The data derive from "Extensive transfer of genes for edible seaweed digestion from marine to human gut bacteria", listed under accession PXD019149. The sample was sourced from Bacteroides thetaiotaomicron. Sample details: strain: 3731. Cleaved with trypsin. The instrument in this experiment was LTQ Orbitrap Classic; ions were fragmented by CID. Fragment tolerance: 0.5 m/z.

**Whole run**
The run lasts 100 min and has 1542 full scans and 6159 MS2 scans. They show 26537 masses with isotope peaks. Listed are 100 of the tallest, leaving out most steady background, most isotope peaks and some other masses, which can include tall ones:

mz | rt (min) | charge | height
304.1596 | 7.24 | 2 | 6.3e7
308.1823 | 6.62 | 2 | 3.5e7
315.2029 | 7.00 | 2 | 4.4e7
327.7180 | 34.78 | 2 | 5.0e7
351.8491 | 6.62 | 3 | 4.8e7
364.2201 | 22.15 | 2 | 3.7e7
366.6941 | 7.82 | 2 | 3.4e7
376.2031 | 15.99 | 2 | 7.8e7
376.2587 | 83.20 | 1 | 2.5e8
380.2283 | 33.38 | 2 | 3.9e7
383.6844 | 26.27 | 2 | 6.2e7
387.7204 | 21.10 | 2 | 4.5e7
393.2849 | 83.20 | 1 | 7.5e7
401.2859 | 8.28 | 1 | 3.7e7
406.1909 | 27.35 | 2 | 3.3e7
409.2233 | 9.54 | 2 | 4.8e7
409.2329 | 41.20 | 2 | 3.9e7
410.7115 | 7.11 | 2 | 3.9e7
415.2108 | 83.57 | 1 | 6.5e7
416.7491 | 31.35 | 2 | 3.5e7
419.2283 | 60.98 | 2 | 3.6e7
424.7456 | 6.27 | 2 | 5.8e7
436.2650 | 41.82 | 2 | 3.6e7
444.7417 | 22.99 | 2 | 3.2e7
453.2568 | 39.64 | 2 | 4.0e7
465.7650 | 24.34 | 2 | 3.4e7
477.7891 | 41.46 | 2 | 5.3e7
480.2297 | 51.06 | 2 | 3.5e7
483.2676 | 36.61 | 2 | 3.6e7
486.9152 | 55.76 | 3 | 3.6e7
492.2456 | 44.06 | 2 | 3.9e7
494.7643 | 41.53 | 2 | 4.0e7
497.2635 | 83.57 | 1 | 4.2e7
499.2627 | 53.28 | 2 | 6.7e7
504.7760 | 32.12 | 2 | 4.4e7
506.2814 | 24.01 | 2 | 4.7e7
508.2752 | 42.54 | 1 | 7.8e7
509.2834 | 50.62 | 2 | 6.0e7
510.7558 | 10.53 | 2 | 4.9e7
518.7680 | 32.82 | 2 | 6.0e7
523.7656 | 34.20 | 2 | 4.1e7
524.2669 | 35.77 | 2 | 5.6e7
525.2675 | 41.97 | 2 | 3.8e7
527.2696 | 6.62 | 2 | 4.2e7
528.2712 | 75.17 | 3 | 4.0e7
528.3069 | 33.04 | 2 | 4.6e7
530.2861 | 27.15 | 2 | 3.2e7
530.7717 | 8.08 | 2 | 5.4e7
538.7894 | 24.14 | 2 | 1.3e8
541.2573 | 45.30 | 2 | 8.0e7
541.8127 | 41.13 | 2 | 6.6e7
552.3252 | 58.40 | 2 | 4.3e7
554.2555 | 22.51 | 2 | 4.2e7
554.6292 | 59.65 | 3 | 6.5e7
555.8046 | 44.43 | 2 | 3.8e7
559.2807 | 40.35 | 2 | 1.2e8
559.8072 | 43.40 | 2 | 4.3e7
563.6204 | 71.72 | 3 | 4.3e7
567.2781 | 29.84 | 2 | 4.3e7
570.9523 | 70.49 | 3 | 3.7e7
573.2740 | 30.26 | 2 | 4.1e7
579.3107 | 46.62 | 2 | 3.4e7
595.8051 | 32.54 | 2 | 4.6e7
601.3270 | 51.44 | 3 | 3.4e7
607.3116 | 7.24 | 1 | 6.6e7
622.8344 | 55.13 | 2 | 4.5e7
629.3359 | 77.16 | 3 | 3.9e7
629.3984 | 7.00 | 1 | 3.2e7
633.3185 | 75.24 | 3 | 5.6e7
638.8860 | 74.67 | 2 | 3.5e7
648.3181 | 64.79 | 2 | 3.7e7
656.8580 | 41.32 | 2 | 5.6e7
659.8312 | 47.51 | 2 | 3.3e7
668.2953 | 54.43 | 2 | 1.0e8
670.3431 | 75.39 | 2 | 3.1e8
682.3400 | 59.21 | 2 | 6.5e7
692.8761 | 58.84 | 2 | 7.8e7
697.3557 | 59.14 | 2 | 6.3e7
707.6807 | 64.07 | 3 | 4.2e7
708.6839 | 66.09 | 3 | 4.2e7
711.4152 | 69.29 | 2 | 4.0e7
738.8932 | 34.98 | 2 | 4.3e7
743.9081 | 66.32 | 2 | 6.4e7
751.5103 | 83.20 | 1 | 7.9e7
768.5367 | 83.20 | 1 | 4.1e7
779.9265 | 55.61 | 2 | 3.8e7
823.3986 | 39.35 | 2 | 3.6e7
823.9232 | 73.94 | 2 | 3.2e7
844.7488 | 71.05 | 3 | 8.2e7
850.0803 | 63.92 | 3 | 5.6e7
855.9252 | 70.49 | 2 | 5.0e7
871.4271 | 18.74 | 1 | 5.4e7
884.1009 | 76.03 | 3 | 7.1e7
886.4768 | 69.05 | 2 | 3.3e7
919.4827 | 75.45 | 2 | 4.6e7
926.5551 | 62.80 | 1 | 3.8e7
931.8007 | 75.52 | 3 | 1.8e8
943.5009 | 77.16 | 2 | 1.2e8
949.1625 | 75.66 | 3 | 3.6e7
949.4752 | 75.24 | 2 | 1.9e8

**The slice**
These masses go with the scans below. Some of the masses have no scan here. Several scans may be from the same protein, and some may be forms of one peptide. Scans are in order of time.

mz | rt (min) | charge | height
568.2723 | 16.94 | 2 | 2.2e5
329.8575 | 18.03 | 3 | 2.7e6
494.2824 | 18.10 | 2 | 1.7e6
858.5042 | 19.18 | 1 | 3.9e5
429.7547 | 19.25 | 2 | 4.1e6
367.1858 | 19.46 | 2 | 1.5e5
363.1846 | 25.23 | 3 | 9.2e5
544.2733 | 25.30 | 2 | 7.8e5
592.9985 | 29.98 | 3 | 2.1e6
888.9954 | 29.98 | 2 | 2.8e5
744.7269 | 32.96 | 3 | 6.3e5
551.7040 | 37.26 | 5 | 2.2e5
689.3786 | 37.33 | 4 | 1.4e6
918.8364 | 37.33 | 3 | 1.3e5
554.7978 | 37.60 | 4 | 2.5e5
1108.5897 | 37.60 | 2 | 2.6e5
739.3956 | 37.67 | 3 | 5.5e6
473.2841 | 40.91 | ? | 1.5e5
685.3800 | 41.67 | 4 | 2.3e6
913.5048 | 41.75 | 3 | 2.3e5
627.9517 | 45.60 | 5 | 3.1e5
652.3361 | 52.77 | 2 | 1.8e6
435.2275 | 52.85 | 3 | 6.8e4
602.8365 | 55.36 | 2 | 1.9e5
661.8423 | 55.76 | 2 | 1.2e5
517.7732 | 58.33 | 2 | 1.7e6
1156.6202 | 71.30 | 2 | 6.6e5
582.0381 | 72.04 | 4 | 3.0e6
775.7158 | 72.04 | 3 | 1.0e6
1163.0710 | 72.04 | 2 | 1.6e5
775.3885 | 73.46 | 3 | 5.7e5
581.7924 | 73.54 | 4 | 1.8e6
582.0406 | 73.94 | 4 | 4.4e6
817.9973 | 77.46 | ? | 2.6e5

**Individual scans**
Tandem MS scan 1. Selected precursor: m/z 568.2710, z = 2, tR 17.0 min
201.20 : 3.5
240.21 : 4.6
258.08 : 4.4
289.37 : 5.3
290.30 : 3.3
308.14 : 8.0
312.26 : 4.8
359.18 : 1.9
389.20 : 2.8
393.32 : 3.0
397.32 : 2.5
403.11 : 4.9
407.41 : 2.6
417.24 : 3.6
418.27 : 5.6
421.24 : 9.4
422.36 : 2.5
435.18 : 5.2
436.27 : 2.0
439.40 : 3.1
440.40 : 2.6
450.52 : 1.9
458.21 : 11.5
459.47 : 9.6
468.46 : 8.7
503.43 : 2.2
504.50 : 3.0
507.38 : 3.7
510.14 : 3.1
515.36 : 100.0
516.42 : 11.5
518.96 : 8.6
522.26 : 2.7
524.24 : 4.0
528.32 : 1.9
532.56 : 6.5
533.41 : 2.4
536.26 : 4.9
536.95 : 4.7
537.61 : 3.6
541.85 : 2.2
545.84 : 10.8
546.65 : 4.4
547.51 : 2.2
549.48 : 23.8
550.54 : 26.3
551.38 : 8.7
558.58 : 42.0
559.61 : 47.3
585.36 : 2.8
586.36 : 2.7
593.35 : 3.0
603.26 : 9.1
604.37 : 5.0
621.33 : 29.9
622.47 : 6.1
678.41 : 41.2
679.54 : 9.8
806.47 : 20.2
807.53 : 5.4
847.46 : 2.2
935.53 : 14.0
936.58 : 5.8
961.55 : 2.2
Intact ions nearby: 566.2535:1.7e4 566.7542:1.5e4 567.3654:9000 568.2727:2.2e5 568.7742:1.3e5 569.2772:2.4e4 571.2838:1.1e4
Peak labels:
  289.37 y2
  418.27 y3
  515.36 y4
  678.41 y5
  806.47 y6
  935.53 y7
  468.46 y7²⁺
  518.96 y8²⁺
  201.20 b2
  458.21 b4
  621.33 b5
  847.46 b7
  961.55 b8
  459.47 y7-H2O²⁺
  312.26 b3-H2O
  603.26 b5-H2O
  593.35 a5
  559.61 parent-H2O²⁺
  516.42 y4+i
  622.47 b5+i
  679.54 y5+i
  807.53 y6+i
  936.58 y7+i
Shortlist: {"VTEQYPENR": "confident, 99%"}

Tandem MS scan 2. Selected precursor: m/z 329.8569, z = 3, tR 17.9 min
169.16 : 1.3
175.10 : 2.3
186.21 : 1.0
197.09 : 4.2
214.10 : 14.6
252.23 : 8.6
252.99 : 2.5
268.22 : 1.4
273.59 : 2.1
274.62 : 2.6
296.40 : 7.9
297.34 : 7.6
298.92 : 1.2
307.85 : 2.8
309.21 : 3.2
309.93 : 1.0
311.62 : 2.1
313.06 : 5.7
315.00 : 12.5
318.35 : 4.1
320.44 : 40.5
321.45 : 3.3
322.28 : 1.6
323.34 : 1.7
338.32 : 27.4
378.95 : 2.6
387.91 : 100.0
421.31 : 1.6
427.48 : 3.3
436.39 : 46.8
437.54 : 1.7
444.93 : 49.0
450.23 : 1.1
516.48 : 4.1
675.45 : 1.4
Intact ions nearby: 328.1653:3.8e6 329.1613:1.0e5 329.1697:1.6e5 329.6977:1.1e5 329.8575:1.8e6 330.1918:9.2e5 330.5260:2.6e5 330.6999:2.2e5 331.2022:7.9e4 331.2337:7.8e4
Peak labels:
  175.10 y1
  252.23 y4²⁺
  338.32 y6²⁺
  387.91 y7²⁺
  444.93 y8²⁺
  214.10 b2
  313.06 b3
  197.09 b2-NH3
Shortlist: {"VNVGDTVKR": "confident, 99%"}

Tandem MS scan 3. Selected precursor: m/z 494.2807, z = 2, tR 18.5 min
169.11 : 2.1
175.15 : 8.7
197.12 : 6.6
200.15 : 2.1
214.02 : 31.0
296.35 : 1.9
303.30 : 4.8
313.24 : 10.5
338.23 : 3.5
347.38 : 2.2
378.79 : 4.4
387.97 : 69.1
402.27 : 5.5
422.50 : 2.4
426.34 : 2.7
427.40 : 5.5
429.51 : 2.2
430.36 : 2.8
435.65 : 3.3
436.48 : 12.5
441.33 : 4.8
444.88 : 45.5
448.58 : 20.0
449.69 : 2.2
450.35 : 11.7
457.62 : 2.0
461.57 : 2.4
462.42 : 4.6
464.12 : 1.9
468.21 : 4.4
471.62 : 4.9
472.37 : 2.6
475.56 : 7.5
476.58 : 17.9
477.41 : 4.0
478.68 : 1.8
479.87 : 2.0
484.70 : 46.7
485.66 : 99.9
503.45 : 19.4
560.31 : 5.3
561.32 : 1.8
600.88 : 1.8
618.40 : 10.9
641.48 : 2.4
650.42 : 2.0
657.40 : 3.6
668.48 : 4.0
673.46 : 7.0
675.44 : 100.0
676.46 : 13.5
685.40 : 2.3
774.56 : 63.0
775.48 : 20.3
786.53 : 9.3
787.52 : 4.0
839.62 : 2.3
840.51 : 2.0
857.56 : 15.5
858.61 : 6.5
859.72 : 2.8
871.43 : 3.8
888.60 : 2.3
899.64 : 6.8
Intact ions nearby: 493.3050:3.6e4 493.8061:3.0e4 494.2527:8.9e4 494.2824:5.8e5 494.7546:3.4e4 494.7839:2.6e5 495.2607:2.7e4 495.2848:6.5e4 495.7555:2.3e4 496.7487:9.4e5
The same neutral mass as scan 2, in a different charge state. Recurring here: scan 2's b2, b3, y1, y7²⁺ and y8²⁺.
Peak labels:
  175.15 y1
  303.30 y2
  402.27 y3
  503.45 y4
  618.40 y5
  675.44 y6
  774.56 y7
  387.97 y7²⁺
  888.60 y8
  444.88 y8²⁺
  214.02 b2
  313.24 b3
  685.40 b7
  871.43 y8-NH3
  197.12 b2-NH3
  468.21 b5-NH3
  668.48 b7-NH3
  485.66 parent-H2O²⁺
  676.46 y6+i
  775.48 y7+i
Shortlist: {"VNVGDTVKR": "confident, 99%"}

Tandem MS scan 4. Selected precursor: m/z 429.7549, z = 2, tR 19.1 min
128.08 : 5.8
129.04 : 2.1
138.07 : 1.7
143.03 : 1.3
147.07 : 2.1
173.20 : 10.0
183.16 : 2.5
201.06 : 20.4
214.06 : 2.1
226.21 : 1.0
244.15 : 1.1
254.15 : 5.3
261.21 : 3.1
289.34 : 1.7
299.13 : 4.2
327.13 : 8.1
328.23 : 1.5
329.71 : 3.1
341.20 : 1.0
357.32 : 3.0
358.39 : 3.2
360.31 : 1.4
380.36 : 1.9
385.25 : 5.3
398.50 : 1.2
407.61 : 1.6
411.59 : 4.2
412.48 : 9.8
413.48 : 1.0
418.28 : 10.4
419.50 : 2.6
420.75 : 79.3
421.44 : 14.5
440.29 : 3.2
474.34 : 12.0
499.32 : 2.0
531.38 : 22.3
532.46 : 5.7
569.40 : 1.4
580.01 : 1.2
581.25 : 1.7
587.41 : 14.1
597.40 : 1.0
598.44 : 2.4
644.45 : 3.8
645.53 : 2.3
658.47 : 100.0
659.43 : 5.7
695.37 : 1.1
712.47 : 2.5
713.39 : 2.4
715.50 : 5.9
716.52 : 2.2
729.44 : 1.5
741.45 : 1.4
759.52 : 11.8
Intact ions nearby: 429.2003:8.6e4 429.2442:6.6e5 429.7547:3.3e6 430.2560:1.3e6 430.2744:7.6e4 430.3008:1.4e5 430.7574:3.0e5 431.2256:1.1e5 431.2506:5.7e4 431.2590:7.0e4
Peak labels:
  147.07 y1
  261.21 y2
  360.31 y3
  474.34 y4
  587.41 y5
  658.47 y6
  329.71 y6²⁺
  759.52 y7
  201.06 b2
  385.25 b4
  598.44 b6
  712.47 b7
  183.16 b2-H2O
  254.15 b3-H2O
  173.20 a2
  357.32 a4
  420.75 parent-H2O²⁺
  659.43 y6+i
Shortlist: {"VTAINVNK": "confident, 99%"}

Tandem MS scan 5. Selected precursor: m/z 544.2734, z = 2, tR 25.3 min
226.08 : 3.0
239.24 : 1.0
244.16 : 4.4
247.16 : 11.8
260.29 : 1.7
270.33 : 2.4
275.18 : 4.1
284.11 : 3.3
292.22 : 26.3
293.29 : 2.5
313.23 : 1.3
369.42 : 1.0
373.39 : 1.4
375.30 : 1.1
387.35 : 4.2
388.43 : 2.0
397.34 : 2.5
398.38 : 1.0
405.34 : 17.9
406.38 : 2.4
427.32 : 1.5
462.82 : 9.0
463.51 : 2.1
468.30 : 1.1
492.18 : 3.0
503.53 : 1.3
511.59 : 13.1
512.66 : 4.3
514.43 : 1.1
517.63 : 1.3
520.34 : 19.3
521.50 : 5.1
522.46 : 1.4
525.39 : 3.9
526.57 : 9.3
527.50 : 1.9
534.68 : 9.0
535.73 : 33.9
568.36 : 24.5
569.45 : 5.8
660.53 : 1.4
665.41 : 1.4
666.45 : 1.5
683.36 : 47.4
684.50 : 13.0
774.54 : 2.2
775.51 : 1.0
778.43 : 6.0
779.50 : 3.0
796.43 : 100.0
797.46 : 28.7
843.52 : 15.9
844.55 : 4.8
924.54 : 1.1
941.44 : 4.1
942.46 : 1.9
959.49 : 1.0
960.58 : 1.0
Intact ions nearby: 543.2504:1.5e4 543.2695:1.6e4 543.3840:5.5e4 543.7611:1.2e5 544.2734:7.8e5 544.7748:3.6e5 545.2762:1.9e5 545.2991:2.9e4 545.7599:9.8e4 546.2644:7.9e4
Peak labels:
  397.34 y3
  568.36 y5
  683.36 y6
  796.43 y7
  462.82 y8²⁺
  292.22 b2
  405.34 b3
  520.34 b4
  941.44 b8
  247.16 y4-H2O²⁺
  275.18 b2-NH3
  387.35 b3-H2O
  535.73 parent-H2O²⁺
  406.38 b3+i
  521.50 b4+i
  569.45 y5+i
  684.50 y6+i
  797.46 y7+i
  942.46 b8+i
Shortlist: {"YKIN[+0.9840]GNSYK": "confident, 98%"}

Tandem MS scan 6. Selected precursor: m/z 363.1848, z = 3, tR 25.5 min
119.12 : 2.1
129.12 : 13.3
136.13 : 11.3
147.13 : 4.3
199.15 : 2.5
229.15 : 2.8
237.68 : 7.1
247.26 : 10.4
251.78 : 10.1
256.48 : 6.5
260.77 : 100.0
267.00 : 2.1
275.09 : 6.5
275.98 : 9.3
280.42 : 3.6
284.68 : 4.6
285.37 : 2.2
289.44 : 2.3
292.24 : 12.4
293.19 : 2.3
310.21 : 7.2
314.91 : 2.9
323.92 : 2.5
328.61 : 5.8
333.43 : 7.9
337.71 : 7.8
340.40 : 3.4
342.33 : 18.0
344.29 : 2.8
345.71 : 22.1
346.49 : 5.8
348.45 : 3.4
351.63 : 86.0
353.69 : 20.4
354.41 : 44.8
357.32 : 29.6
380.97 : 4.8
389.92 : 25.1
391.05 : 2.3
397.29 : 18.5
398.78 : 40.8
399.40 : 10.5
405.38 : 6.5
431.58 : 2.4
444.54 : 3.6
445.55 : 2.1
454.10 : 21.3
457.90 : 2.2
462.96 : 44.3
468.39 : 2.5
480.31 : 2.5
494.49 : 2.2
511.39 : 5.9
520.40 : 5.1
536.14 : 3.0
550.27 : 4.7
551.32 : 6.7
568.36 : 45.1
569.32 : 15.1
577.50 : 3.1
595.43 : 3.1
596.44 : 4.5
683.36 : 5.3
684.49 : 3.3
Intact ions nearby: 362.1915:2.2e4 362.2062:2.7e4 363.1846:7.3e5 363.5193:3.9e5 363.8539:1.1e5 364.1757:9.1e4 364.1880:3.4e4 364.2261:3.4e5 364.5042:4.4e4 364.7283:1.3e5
Same neutral mass as scan 5, at another charge and at about the same time. Shared peaks include scan 5's b2, b3, b4, y3, y5, y6 and y8²⁺.
Peak labels:
  147.13 y1
  310.21 y2
  397.29 y3
  511.39 y4
  568.36 y5
  683.36 y6
  342.33 y6²⁺
  398.78 y7²⁺
  462.96 y8²⁺
  292.24 b2
  405.38 b3
  520.40 b4
  260.77 b4²⁺
  577.50 b5
  129.12 y1-H2O
  247.26 y4-H2O²⁺
  251.78 b4-H2O²⁺
  389.92 b7²⁺ or y7-H2O²⁺
  357.32 parent-H2O³⁺
  136.13 immonium Y
  569.32 y5+i
Shortlist: {"YKIN[+0.9840]GNSYK": "confident, 99%"}

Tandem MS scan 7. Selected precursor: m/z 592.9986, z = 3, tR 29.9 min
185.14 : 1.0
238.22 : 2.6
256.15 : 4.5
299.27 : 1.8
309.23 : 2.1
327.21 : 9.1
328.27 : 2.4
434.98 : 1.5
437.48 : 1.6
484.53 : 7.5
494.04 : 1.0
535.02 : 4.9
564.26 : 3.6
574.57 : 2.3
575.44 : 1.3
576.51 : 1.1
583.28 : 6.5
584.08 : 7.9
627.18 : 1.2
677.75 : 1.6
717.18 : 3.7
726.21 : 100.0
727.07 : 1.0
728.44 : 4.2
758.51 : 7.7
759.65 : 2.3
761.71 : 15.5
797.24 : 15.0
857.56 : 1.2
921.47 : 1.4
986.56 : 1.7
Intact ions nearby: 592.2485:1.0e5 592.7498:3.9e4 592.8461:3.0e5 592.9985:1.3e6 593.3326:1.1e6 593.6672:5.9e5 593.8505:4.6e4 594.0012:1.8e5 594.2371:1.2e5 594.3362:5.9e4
Peak labels:
  728.44 y8
  726.21 y15²⁺
  484.53 y15³⁺
  761.71 y16²⁺
  797.24 y17²⁺
  564.26 y18³⁺
  256.15 b3
  327.21 b4
  238.22 b3-H2O
  309.23 b4-H2O
Shortlist: {"SPAAPTTPVVKPAAPSTGK": "probable, 90%"}

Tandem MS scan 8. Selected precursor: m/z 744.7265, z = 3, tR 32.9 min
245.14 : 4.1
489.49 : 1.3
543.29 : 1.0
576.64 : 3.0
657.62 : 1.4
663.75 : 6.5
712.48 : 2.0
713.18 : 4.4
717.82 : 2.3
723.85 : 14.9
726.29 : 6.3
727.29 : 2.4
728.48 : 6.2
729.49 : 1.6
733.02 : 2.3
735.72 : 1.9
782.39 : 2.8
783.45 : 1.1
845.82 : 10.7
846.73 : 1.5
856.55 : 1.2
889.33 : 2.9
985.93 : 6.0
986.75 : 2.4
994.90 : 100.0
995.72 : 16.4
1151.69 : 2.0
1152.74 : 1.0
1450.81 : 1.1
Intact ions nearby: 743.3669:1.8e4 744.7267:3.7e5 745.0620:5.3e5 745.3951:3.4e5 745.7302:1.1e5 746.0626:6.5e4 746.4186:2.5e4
Against scan 7, this peptide measures about 455.18 Da heavier. The peaks in common include that scan's y8 and y15²⁺. Moved by the same mass: scan 7's b4 to 782.39 (b8 here).
Peak labels:
  728.48 y8
  856.55 y9
  1151.69 y12
  576.64 y12²⁺
  1450.81 y15
  726.29 y15²⁺
  845.82 y18²⁺
  889.33 y19²⁺
  994.90 y21²⁺
  663.75 y21³⁺
  712.48 y22³⁺
  245.14 b2
  543.29 b5
  782.39 b8
  729.49 y8+i
  783.45 b8+i
  1152.74 y12+i
Shortlist: {"PM[+15.9949]PNSPAAPTTPVVKPAAPSTGK": "probable, 90%"}

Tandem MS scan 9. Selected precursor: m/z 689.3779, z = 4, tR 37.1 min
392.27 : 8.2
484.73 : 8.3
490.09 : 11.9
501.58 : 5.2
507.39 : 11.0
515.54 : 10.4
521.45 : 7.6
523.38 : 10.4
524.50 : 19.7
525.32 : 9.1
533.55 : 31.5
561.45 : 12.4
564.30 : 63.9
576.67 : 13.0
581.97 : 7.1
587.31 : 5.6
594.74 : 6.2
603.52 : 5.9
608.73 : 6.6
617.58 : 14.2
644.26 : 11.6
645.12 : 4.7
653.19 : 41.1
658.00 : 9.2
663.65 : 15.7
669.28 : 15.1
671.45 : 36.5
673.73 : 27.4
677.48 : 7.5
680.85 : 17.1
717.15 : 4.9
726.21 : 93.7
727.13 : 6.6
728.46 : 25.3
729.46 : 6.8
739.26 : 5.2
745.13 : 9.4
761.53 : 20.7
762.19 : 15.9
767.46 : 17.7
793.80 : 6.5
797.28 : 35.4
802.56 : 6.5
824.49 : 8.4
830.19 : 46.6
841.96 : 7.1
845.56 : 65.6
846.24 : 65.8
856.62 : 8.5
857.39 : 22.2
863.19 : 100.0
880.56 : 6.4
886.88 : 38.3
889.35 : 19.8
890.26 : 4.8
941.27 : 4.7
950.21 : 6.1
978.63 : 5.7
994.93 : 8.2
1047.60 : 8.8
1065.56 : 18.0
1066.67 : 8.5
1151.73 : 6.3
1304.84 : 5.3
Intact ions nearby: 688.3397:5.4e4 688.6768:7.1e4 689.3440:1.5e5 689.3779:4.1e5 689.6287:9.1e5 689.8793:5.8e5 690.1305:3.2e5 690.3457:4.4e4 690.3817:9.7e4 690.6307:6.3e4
Relative to scan 8, the neutral mass is about 522.32 Da heavier. Shared peaks include that scan's y9, y12, y12²⁺, y15²⁺, y18²⁺, y19²⁺, y21²⁺ and y21³⁺. Moved by the same mass, divided by the ion's charge: that scan's b2 to 767.46 (b7 here), b5 to 1065.56 (b10 here), y22³⁺ to 886.88 (y27³⁺ here).
Peak labels:
  392.27 y4
  728.46 y8
  856.62 y9
  1151.73 y12
  576.67 y12²⁺
  677.48 y14²⁺
  726.21 y15²⁺
  761.53 y16²⁺
  797.28 y17²⁺
  845.56 y18²⁺
  564.30 y18³⁺
  889.35 y19²⁺
  994.93 y21²⁺
  663.65 y21³⁺
  745.13 y23³⁺
  830.19 y25³⁺
  863.19 y26³⁺
  886.88 y27³⁺
  523.38 b5
  767.46 b7
  978.63 b9
  490.09 b9²⁺
  1065.56 b10
  533.55 b10²⁺
  581.97 b11²⁺
  617.58 b12²⁺
  653.19 b13²⁺
  802.56 b16²⁺
  950.21 b19²⁺
  603.52 b6-NH3
  1047.60 b10-H2O
  841.96 b17-H2O²⁺
  941.27 b19-H2O²⁺
  729.46 y8+i
  1066.67 b10+i
Shortlist: {"PAVVRPM[+15.9949]PNSPAAPTTPVVKPAAPSTGK": "confident, 98%"}

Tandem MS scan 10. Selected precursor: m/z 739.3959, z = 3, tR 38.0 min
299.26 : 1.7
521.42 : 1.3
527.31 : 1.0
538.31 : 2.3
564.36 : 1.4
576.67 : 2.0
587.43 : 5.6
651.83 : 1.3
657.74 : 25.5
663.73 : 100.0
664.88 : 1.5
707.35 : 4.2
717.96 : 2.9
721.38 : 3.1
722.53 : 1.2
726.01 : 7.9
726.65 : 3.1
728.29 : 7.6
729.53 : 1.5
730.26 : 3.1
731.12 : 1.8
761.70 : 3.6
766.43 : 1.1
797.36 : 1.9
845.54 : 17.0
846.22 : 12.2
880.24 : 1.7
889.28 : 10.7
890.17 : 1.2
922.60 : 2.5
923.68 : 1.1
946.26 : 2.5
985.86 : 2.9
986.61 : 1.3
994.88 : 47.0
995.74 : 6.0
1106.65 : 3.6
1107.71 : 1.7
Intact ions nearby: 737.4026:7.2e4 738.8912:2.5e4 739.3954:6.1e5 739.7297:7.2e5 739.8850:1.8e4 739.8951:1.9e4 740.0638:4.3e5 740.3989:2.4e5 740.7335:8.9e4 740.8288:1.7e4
Relative to scan 8, the neutral mass is about 15.99 Da lighter. Recurring here: scan 8's y8, y15²⁺, y18²⁺, y19²⁺, y21²⁺ and y21³⁺. Moved by the same mass, divided by the ion's charge: that scan's y22³⁺ to 707.35.
Peak labels:
  728.29 y8
  726.01 y15²⁺
  761.70 y16²⁺
  845.54 y18²⁺
  889.28 y19²⁺
  994.88 y21²⁺
  663.73 y21³⁺
  707.35 y22³⁺
  657.74 y21-H2O³⁺ or y21-NH3³⁺
Shortlist: {"PMPNSPAAPTTPVVKPAAPSTGK": "probable, 90%"}

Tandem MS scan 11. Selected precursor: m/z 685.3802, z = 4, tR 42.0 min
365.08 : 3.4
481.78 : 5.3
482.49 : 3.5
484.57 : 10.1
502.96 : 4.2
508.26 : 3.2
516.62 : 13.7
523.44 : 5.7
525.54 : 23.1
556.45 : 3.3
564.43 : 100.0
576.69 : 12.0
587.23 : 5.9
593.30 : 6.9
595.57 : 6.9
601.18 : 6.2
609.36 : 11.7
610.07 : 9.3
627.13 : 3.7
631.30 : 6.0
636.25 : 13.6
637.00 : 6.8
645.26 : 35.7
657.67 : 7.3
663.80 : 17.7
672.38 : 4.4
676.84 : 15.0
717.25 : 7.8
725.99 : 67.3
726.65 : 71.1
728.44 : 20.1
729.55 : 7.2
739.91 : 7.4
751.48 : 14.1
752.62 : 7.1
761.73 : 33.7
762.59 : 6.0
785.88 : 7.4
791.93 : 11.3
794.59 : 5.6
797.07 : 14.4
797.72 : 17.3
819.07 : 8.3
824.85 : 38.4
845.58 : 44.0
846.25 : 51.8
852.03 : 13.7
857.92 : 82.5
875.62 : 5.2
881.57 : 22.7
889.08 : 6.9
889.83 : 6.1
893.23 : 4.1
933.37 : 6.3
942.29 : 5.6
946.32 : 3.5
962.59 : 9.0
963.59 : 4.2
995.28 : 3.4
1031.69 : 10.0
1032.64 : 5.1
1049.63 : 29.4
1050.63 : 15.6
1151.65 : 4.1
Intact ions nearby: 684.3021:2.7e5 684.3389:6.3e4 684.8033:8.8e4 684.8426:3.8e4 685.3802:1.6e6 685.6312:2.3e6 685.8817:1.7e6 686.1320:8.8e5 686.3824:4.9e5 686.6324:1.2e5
Compared with scan 9, this peptide measures about 15.99 Da lighter. Recurring here: scan 9's y12²⁺, y15²⁺, y16²⁺, y17²⁺, y18²⁺, y18³⁺, y19²⁺ and y21³⁺. Shifted by that mass, divided by the ion's charge: that scan's b7 to 751.48, b9 to 962.59, b10 to 1049.63, b10²⁺ to 525.54, b12²⁺ to 609.36.
Peak labels:
  728.44 y8
  1151.65 y12
  576.69 y12²⁺
  725.99 y15²⁺
  484.57 y15³⁺
  761.73 y16²⁺
  797.07 y17²⁺
  845.58 y18²⁺
  564.43 y18³⁺
  889.08 y19²⁺
  946.32 y20²⁺
  663.80 y21³⁺
  824.85 y25³⁺
  857.92 y26³⁺
  881.57 y27³⁺
  523.44 b5
  751.48 b7
  962.59 b9
  1049.63 b10
  525.54 b10²⁺
  609.36 b12²⁺
  645.26 b13²⁺
  794.59 b16²⁺
  942.29 b19²⁺
  1031.69 b10-H2O
  729.55 y8+i
  752.62 b7+i
  963.59 b9+i
  1050.63 b10+i
Shortlist: {"PAVVRPMPNSPAAPTTPVVKPAAPSTGK": "confident, 99%"}

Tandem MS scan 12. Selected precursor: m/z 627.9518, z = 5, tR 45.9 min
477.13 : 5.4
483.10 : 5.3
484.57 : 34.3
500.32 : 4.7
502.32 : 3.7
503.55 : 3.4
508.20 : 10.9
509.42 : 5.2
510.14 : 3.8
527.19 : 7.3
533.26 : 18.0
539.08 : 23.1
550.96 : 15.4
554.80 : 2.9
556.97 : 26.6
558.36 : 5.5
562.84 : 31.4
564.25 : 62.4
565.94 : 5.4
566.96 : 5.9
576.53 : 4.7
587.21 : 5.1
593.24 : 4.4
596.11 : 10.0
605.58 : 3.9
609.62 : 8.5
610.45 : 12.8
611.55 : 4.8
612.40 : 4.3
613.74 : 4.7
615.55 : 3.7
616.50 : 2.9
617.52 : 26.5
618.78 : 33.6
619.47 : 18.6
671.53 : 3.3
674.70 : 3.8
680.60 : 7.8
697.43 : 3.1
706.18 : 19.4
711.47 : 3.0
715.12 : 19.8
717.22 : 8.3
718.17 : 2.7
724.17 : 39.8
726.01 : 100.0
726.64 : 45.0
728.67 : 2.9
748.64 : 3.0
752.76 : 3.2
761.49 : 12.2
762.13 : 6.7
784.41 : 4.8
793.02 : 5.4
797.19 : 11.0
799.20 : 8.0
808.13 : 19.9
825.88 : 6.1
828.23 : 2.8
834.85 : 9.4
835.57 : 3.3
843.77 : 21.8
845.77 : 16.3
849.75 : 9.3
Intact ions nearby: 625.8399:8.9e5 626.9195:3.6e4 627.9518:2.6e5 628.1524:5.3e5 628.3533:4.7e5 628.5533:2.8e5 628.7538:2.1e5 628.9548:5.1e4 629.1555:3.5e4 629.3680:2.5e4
Compared with scan 11, this peptide measures about 397.23 Da heavier. The peaks in common include that scan's y15²⁺, y16²⁺, y17²⁺, y18²⁺ and y18³⁺. Moved by the same mass, divided by the ion's charge: that scan's b10²⁺ to 724.17 (b14²⁺ here), b12²⁺ to 808.13 (b16²⁺ here), b13²⁺ to 843.77 (b17²⁺ here).
Peak labels:
  726.01 y15²⁺
  761.49 y16²⁺
  508.20 y16³⁺
  797.19 y17²⁺
  845.77 y18²⁺
  564.25 y18³⁺
  724.17 b14²⁺
  808.13 b16²⁺
  843.77 b17²⁺
  562.84 b17³⁺
Shortlist: {"TAPKPAVVRPMPNSPAAPTTPVVKPAAPSTGK": "probable, 90%"}

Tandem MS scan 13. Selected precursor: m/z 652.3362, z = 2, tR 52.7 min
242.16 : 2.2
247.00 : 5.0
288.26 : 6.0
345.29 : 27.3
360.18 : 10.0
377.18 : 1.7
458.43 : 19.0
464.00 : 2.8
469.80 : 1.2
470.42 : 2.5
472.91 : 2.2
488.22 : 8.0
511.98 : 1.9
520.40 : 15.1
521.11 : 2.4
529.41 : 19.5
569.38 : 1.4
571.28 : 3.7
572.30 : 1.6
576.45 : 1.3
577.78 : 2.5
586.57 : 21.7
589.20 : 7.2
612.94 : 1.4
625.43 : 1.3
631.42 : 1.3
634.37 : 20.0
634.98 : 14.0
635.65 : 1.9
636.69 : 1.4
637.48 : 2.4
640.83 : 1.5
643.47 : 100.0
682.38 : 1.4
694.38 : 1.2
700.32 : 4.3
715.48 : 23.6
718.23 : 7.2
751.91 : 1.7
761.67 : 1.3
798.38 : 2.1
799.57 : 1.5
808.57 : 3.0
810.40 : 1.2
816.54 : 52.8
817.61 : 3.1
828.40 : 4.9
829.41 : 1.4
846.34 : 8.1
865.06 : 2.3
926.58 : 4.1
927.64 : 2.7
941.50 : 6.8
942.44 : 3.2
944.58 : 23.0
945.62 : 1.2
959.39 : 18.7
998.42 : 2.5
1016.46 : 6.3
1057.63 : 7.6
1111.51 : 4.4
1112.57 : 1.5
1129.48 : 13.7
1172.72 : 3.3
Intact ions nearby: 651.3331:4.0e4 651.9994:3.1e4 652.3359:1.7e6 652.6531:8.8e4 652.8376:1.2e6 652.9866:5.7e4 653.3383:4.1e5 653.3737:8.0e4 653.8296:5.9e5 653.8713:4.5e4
Peak labels:
  288.26 y2
  345.29 y3
  458.43 y4
  586.57 y5
  715.48 y6
  816.54 y7
  944.58 y8
  472.91 y8²⁺
  1057.63 y9
  529.41 y9²⁺
  1172.72 y10
  247.00 b2
  360.18 b3
  488.22 b4
  589.20 b5
  718.23 b6
  846.34 b7
  959.39 b8
  1016.46 b9
  1129.48 b10
  798.38 y7-H2O
  926.58 y8-H2O
  520.40 y9-H2O²⁺
  571.28 b5-H2O
  700.32 b6-H2O
  828.40 b7-H2O
  941.50 b8-H2O
  998.42 b9-H2O
  1111.51 b10-H2O
  643.47 parent-H2O²⁺
  817.61 y7+i
  945.62 y8+i
Shortlist: {"MDLQTEQLGLR": "confident, 99%"}

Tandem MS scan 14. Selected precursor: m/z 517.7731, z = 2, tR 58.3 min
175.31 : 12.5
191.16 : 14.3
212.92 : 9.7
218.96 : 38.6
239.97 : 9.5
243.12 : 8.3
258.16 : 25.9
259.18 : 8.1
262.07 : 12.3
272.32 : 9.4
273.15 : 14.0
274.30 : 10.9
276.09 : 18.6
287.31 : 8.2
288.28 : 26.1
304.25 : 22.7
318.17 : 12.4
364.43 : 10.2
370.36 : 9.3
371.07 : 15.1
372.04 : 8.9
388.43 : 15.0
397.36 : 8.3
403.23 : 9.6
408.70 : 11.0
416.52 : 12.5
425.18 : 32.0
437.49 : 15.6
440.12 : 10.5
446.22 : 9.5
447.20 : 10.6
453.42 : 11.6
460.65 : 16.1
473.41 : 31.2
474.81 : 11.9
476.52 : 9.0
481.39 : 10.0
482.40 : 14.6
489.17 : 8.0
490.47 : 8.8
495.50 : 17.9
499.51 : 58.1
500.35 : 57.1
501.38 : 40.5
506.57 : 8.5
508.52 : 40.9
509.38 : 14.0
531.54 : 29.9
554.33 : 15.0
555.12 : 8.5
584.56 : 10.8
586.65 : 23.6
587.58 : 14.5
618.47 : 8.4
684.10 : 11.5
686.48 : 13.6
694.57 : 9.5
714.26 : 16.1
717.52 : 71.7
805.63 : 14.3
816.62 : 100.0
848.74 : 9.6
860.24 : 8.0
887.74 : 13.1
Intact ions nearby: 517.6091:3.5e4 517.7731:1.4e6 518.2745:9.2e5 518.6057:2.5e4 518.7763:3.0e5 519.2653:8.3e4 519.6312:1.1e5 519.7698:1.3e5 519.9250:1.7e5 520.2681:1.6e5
Peak labels:
  175.31 y1
  304.25 y2
  531.54 y4
  717.52 y5
  816.62 y6
  218.96 b2
  318.17 b3
  618.47 b5
  191.16 a2
  508.52 parent-H2O²⁺
Shortlist: {"AFVWNIER": "confident, 99%"}

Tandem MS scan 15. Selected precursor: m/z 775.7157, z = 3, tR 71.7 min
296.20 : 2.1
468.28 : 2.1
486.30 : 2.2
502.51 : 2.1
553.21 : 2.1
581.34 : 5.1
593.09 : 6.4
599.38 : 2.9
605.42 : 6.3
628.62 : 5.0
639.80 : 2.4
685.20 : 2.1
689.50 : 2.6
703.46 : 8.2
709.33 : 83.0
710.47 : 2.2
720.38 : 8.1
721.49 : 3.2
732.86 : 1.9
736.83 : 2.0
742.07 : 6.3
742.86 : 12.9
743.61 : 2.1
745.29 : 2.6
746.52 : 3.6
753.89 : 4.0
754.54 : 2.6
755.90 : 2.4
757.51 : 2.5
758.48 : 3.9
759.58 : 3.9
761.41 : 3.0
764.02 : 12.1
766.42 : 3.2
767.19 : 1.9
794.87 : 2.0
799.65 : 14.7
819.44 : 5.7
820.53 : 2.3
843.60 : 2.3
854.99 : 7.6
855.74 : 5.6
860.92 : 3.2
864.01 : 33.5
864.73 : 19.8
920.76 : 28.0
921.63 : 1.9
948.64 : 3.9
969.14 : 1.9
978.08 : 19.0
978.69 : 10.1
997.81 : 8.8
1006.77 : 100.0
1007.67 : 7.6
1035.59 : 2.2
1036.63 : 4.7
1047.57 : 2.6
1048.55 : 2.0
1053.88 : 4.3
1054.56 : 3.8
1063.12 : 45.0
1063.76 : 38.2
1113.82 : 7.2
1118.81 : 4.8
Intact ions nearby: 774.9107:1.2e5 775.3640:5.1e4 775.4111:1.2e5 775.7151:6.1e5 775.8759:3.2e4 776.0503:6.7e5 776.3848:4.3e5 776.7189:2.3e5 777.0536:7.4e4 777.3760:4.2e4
Peak labels:
  605.42 y5
  720.38 y6
  819.44 y7
  1047.57 y9
  742.07 y13²⁺
  799.65 y14²⁺
  864.01 y15²⁺
  920.76 y16²⁺
  978.08 y17²⁺
  1006.77 y18²⁺
  1063.12 y19²⁺
  709.33 y19³⁺
  1113.82 y20²⁺
  742.86 y20³⁺
  486.30 b5
  599.38 b6
  843.60 b8
  689.50 b13²⁺
  753.89 b14²⁺
  860.92 b16²⁺
  296.20 b3-H2O
  468.28 b5-H2O
  581.34 b6-H2O
  997.81 y18-H2O²⁺ or y18-NH3²⁺
  721.49 y6+i
  820.53 y7+i
  1048.55 y9+i
Shortlist: {"VTIGDIEDNIAHVEVN[+0.9840]GTHYK": "confident, 98%"}

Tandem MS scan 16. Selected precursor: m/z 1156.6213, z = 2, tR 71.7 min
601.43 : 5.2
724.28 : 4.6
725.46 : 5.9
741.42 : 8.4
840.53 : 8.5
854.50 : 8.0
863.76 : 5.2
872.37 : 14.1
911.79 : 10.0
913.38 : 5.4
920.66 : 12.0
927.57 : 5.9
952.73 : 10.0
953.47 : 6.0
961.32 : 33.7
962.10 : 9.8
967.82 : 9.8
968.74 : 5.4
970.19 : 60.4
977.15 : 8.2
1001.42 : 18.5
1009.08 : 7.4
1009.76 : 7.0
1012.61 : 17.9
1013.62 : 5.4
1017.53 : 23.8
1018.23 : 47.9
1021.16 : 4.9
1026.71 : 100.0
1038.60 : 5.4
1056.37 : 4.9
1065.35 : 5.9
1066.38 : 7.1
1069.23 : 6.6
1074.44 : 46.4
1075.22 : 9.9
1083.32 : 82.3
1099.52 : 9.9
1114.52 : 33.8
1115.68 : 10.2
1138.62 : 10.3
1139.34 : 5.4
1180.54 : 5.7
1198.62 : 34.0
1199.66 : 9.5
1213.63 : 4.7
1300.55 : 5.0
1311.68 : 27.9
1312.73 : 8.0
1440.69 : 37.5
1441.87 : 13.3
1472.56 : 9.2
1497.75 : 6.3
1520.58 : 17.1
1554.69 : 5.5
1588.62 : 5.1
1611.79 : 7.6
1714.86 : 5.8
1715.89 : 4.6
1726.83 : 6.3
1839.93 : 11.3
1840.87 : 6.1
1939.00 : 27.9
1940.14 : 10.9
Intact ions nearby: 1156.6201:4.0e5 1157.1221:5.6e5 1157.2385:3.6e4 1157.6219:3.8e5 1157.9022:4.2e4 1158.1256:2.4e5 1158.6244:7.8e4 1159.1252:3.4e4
Peak labels:
  872.37 y8
  1001.42 y9
  1114.52 y10
  1213.63 y11
  1300.55 y12
  1472.56 y14
  1714.86 y16
  1021.16 y19²⁺
  840.53 b8
  1012.61 b10
  1099.52 b11
  1198.62 b12
  1311.68 b13
  1440.69 b14
  1497.75 b15
  1611.79 b16
  1726.83 b17
  1839.93 b18
  920.66 b18²⁺
  1939.00 b19
  970.19 b19²⁺
  1026.71 b20²⁺
  1083.32 b21²⁺
  854.50 y8-H2O
  1180.54 b12-H2O
  1013.62 b10+i
  1115.68 y10+i
  1199.66 b12+i
  1312.73 b13+i
  1441.87 b14+i
  1715.89 y16+i
  1840.87 b18+i
  1940.14 b19+i
Shortlist: {"VTAINVNKGDSVLEGNDLVIIE": "confident, 99%"}

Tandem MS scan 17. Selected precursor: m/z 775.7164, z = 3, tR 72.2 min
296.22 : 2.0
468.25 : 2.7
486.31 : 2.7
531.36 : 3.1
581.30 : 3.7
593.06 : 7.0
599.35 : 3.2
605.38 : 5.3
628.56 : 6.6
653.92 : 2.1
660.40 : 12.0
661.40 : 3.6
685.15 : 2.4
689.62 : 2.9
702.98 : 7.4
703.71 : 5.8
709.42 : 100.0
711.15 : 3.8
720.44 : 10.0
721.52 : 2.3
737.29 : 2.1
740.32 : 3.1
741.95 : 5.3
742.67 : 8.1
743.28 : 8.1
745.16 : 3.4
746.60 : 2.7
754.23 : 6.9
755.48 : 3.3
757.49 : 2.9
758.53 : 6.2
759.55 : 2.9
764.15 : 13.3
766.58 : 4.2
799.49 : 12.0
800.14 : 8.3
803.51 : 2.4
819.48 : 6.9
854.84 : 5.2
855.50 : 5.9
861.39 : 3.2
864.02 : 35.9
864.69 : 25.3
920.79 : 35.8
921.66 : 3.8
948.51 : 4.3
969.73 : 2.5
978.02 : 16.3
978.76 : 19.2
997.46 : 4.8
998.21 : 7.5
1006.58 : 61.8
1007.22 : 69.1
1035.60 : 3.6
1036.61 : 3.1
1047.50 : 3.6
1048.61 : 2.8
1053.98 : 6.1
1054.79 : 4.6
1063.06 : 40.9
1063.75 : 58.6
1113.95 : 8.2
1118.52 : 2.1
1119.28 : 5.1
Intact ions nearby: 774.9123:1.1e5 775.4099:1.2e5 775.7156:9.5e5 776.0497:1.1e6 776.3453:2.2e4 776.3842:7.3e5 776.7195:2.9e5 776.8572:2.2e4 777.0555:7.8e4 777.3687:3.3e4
The same precursor as scan 15. Shared peaks include scan 15's y14²⁺, y15²⁺, y16²⁺, y17²⁺, y18²⁺, y19²⁺, y19³⁺ and y20²⁺.
Peak labels:
  605.38 y5
  720.44 y6
  819.48 y7
  948.51 y8
  1047.50 y9
  741.95 y13²⁺
  799.49 y14²⁺
  864.02 y15²⁺
  920.79 y16²⁺
  978.02 y17²⁺
  1006.58 y18²⁺
  1063.06 y19²⁺
  709.42 y19³⁺
  1113.95 y20²⁺
  486.31 b5
  599.35 b6
  803.51 b15²⁺
  296.22 b3-H2O
  468.25 b5-H2O
  581.30 b6-H2O
  721.52 y6+i
  1048.61 y9+i
Shortlist: {"VTIGDIEDNIAHVEVN[+0.9840]GTHYK": "probable, 95%"}

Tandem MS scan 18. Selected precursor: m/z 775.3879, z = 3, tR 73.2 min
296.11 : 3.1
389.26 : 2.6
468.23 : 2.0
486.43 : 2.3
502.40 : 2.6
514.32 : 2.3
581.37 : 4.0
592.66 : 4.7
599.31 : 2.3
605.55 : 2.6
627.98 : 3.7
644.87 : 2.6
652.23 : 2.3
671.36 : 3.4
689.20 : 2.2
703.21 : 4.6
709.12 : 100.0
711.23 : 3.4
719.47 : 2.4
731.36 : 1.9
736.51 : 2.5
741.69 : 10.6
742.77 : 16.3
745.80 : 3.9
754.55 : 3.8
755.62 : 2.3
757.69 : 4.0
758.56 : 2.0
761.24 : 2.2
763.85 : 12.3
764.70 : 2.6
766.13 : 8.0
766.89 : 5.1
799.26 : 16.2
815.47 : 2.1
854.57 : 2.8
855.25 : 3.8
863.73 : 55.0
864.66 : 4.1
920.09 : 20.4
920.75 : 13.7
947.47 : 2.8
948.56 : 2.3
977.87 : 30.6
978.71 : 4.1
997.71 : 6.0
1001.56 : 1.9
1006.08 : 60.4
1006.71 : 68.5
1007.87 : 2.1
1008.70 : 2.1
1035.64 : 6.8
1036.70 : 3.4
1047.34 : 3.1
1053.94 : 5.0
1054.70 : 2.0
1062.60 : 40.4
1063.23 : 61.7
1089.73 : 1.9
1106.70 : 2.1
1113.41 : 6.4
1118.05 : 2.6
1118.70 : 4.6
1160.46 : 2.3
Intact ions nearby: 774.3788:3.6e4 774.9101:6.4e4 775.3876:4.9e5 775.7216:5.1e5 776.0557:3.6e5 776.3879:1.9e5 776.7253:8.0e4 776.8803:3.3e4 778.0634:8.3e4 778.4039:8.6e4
Relative to scan 15, the neutral mass is about 0.98 Da lighter. Shared peaks include scan 15's b5, b6, y13²⁺, y14²⁺, y15²⁺, y17²⁺, y19³⁺ and y20³⁺.
Peak labels:
  719.47 y6
  947.47 y8
  627.98 y11²⁺
  741.69 y13²⁺
  799.26 y14²⁺
  863.73 y15²⁺
  920.09 y16²⁺
  977.87 y17²⁺
  1006.08 y18²⁺
  1062.60 y19²⁺
  709.12 y19³⁺
  742.77 y20³⁺
  486.43 b5
  599.31 b6
  468.23 b5-H2O
  581.37 b6-H2O
Shortlist: {"VTIGDIEDNIAHVEVNGTHYK": "confident, 99%"}

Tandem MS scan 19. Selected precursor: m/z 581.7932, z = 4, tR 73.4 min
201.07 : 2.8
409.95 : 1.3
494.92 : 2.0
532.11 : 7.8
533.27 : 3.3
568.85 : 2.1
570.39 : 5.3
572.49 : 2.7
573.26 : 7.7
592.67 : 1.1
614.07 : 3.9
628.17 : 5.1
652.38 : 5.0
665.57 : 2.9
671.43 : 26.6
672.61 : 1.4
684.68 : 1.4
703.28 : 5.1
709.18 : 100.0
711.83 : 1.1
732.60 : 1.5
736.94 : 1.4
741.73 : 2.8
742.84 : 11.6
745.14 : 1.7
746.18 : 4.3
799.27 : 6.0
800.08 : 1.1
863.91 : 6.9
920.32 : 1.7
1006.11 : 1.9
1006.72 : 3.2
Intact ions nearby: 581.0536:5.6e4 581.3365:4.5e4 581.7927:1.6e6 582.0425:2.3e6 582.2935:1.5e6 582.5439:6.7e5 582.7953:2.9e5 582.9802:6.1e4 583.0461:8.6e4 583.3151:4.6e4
The same neutral mass as scan 18, at another charge and at about the same time. The peaks in common include that scan's y11²⁺, y14²⁺ and y20³⁺.
Peak labels:
  628.17 y11²⁺
  494.92 y13³⁺
  799.27 y14²⁺
  671.43 y18³⁺
  742.84 y20³⁺
  201.07 b2
Shortlist: {"VTIGDIEDNIAHVEVNGTHYK": "confident, 99%"}

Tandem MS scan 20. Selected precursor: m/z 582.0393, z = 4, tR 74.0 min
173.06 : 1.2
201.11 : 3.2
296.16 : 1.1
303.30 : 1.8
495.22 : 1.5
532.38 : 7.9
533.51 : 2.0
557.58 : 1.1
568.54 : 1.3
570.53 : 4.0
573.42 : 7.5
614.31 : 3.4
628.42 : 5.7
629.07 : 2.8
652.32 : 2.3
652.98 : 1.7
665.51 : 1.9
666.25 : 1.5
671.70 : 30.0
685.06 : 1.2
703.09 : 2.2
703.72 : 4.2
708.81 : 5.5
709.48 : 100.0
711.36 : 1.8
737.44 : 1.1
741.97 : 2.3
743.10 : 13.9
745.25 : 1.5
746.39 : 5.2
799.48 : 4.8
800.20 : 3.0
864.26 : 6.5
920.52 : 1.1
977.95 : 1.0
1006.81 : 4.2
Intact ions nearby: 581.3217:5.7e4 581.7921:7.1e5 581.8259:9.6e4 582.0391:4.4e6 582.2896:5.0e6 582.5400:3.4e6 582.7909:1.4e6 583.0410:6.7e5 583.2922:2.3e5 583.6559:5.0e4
Same neutral mass as scan 17, in a different charge state, but 2 min later. Recurring here: scan 17's y13²⁺, y14²⁺, y15²⁺, y18²⁺ and y19³⁺.
Peak labels:
  628.42 y11²⁺
  741.97 y13²⁺
  799.48 y14²⁺
  864.26 y15²⁺
  614.31 y16³⁺
  1006.81 y18²⁺
  671.70 y18³⁺
  709.48 y19³⁺
  743.10 y20³⁺
  201.11 b2
Shortlist: {"VTIGDIEDNIAHVEVN[+0.9840]GTHYK": "probable, 85%", "something unlisted": "unlikely, 15%"}

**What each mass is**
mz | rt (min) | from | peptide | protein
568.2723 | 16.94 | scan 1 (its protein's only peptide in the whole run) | VTEQYPENR | nuoI (rests on one peptide)
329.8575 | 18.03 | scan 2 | VNVGDTVKR | Biotin/lipoyl-binding protein (A0AAP3SLP3)
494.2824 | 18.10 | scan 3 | VNVGDTVKR | Biotin/lipoyl-binding protein (A0AAP3SLP3)
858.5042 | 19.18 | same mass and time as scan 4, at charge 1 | VTAINVNK | Biotin/lipoyl-binding protein (A0AAP3SLP3)
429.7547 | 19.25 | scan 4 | VTAINVNK | Biotin/lipoyl-binding protein (A0AAP3SLP3)
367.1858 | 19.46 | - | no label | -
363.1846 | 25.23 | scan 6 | YKIN[+0.9840]GNSYK | Biotin/lipoyl-binding protein (A0AAP3SLP3)
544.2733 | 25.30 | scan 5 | YKIN[+0.9840]GNSYK | Biotin/lipoyl-binding protein (A0AAP3SLP3)
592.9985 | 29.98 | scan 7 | SPAAPTTPVVKPAAPSTGK | Biotin/lipoyl-binding protein (A0AAP3SLP3)
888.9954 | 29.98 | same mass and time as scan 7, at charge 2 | SPAAPTTPVVKPAAPSTGK | Biotin/lipoyl-binding protein (A0AAP3SLP3)
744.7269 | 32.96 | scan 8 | PM[+15.9949]PNSPAAPTTPVVKPAAPSTGK | Biotin/lipoyl-binding protein (A0AAP3SLP3)
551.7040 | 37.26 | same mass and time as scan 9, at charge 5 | PAVVRPM[+15.9949]PNSPAAPTTPVVKPAAPSTGK | Biotin/lipoyl-binding protein (A0AAP3SLP3)
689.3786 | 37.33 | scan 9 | PAVVRPM[+15.9949]PNSPAAPTTPVVKPAAPSTGK | Biotin/lipoyl-binding protein (A0AAP3SLP3)
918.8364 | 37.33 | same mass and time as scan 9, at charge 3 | PAVVRPM[+15.9949]PNSPAAPTTPVVKPAAPSTGK | Biotin/lipoyl-binding protein (A0AAP3SLP3)
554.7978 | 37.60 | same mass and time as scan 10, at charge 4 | PMPNSPAAPTTPVVKPAAPSTGK | Biotin/lipoyl-binding protein (A0AAP3SLP3)
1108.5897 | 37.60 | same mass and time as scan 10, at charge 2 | PMPNSPAAPTTPVVKPAAPSTGK | Biotin/lipoyl-binding protein (A0AAP3SLP3)
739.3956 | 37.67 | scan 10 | PMPNSPAAPTTPVVKPAAPSTGK | Biotin/lipoyl-binding protein (A0AAP3SLP3)
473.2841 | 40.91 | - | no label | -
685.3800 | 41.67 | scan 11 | PAVVRPMPNSPAAPTTPVVKPAAPSTGK | Biotin/lipoyl-binding protein (A0AAP3SLP3)
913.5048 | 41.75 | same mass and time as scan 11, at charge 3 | PAVVRPMPNSPAAPTTPVVKPAAPSTGK | Biotin/lipoyl-binding protein (A0AAP3SLP3)
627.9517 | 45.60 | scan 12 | TAPKPAVVRPMPNSPAAPTTPVVKPAAPSTGK | Biotin/lipoyl-binding protein (A0AAP3SLP3)
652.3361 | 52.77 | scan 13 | MDLQTEQLGLR | Uncharacterized protein (A0A943DUK3)
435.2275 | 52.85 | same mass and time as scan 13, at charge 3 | MDLQTEQLGLR | Uncharacterized protein (A0A943DUK3)
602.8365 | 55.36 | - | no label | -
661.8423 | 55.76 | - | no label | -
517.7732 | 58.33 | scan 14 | AFVWNIER | Uncharacterized protein (A0A943DUK3)
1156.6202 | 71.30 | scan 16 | VTAINVNKGDSVLEGNDLVIIE | Biotin/lipoyl-binding protein (A0AAP3SLP3)
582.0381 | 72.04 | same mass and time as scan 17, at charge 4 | VTIGDIEDNIAHVEVN[+0.9840]GTHYK | Biotin/lipoyl-binding protein (A0AAP3SLP3)
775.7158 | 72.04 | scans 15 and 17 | VTIGDIEDNIAHVEVN[+0.9840]GTHYK | Biotin/lipoyl-binding protein (A0AAP3SLP3)
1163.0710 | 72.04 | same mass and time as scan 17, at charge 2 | VTIGDIEDNIAHVEVN[+0.9840]GTHYK | Biotin/lipoyl-binding protein (A0AAP3SLP3)
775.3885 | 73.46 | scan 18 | VTIGDIEDNIAHVEVNGTHYK | Biotin/lipoyl-binding protein (A0AAP3SLP3)
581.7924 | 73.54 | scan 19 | VTIGDIEDNIAHVEVNGTHYK | Biotin/lipoyl-binding protein (A0AAP3SLP3)
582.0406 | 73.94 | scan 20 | VTIGDIEDNIAHVEVN[+0.9840]GTHYK | Biotin/lipoyl-binding protein (A0AAP3SLP3)
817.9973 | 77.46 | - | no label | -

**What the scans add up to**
- Scans 2, 3, 4, 5, 6, 7, 8, 9, 10, 11, 12, 15, 16, 17, 18, 19 and 20: 9 peptides of Biotin/lipoyl-binding protein (PO127_24685, A0AAP3SLP3). These scans cover residues 6-35, 44-75, 91-99 and 123-144 of its 144 residues.
- Scans 13 and 14: 2 peptides of Uncharacterized protein (KHY35_22750, A0A943DUK3). These scans cover residues 77-95 of its 97 residues.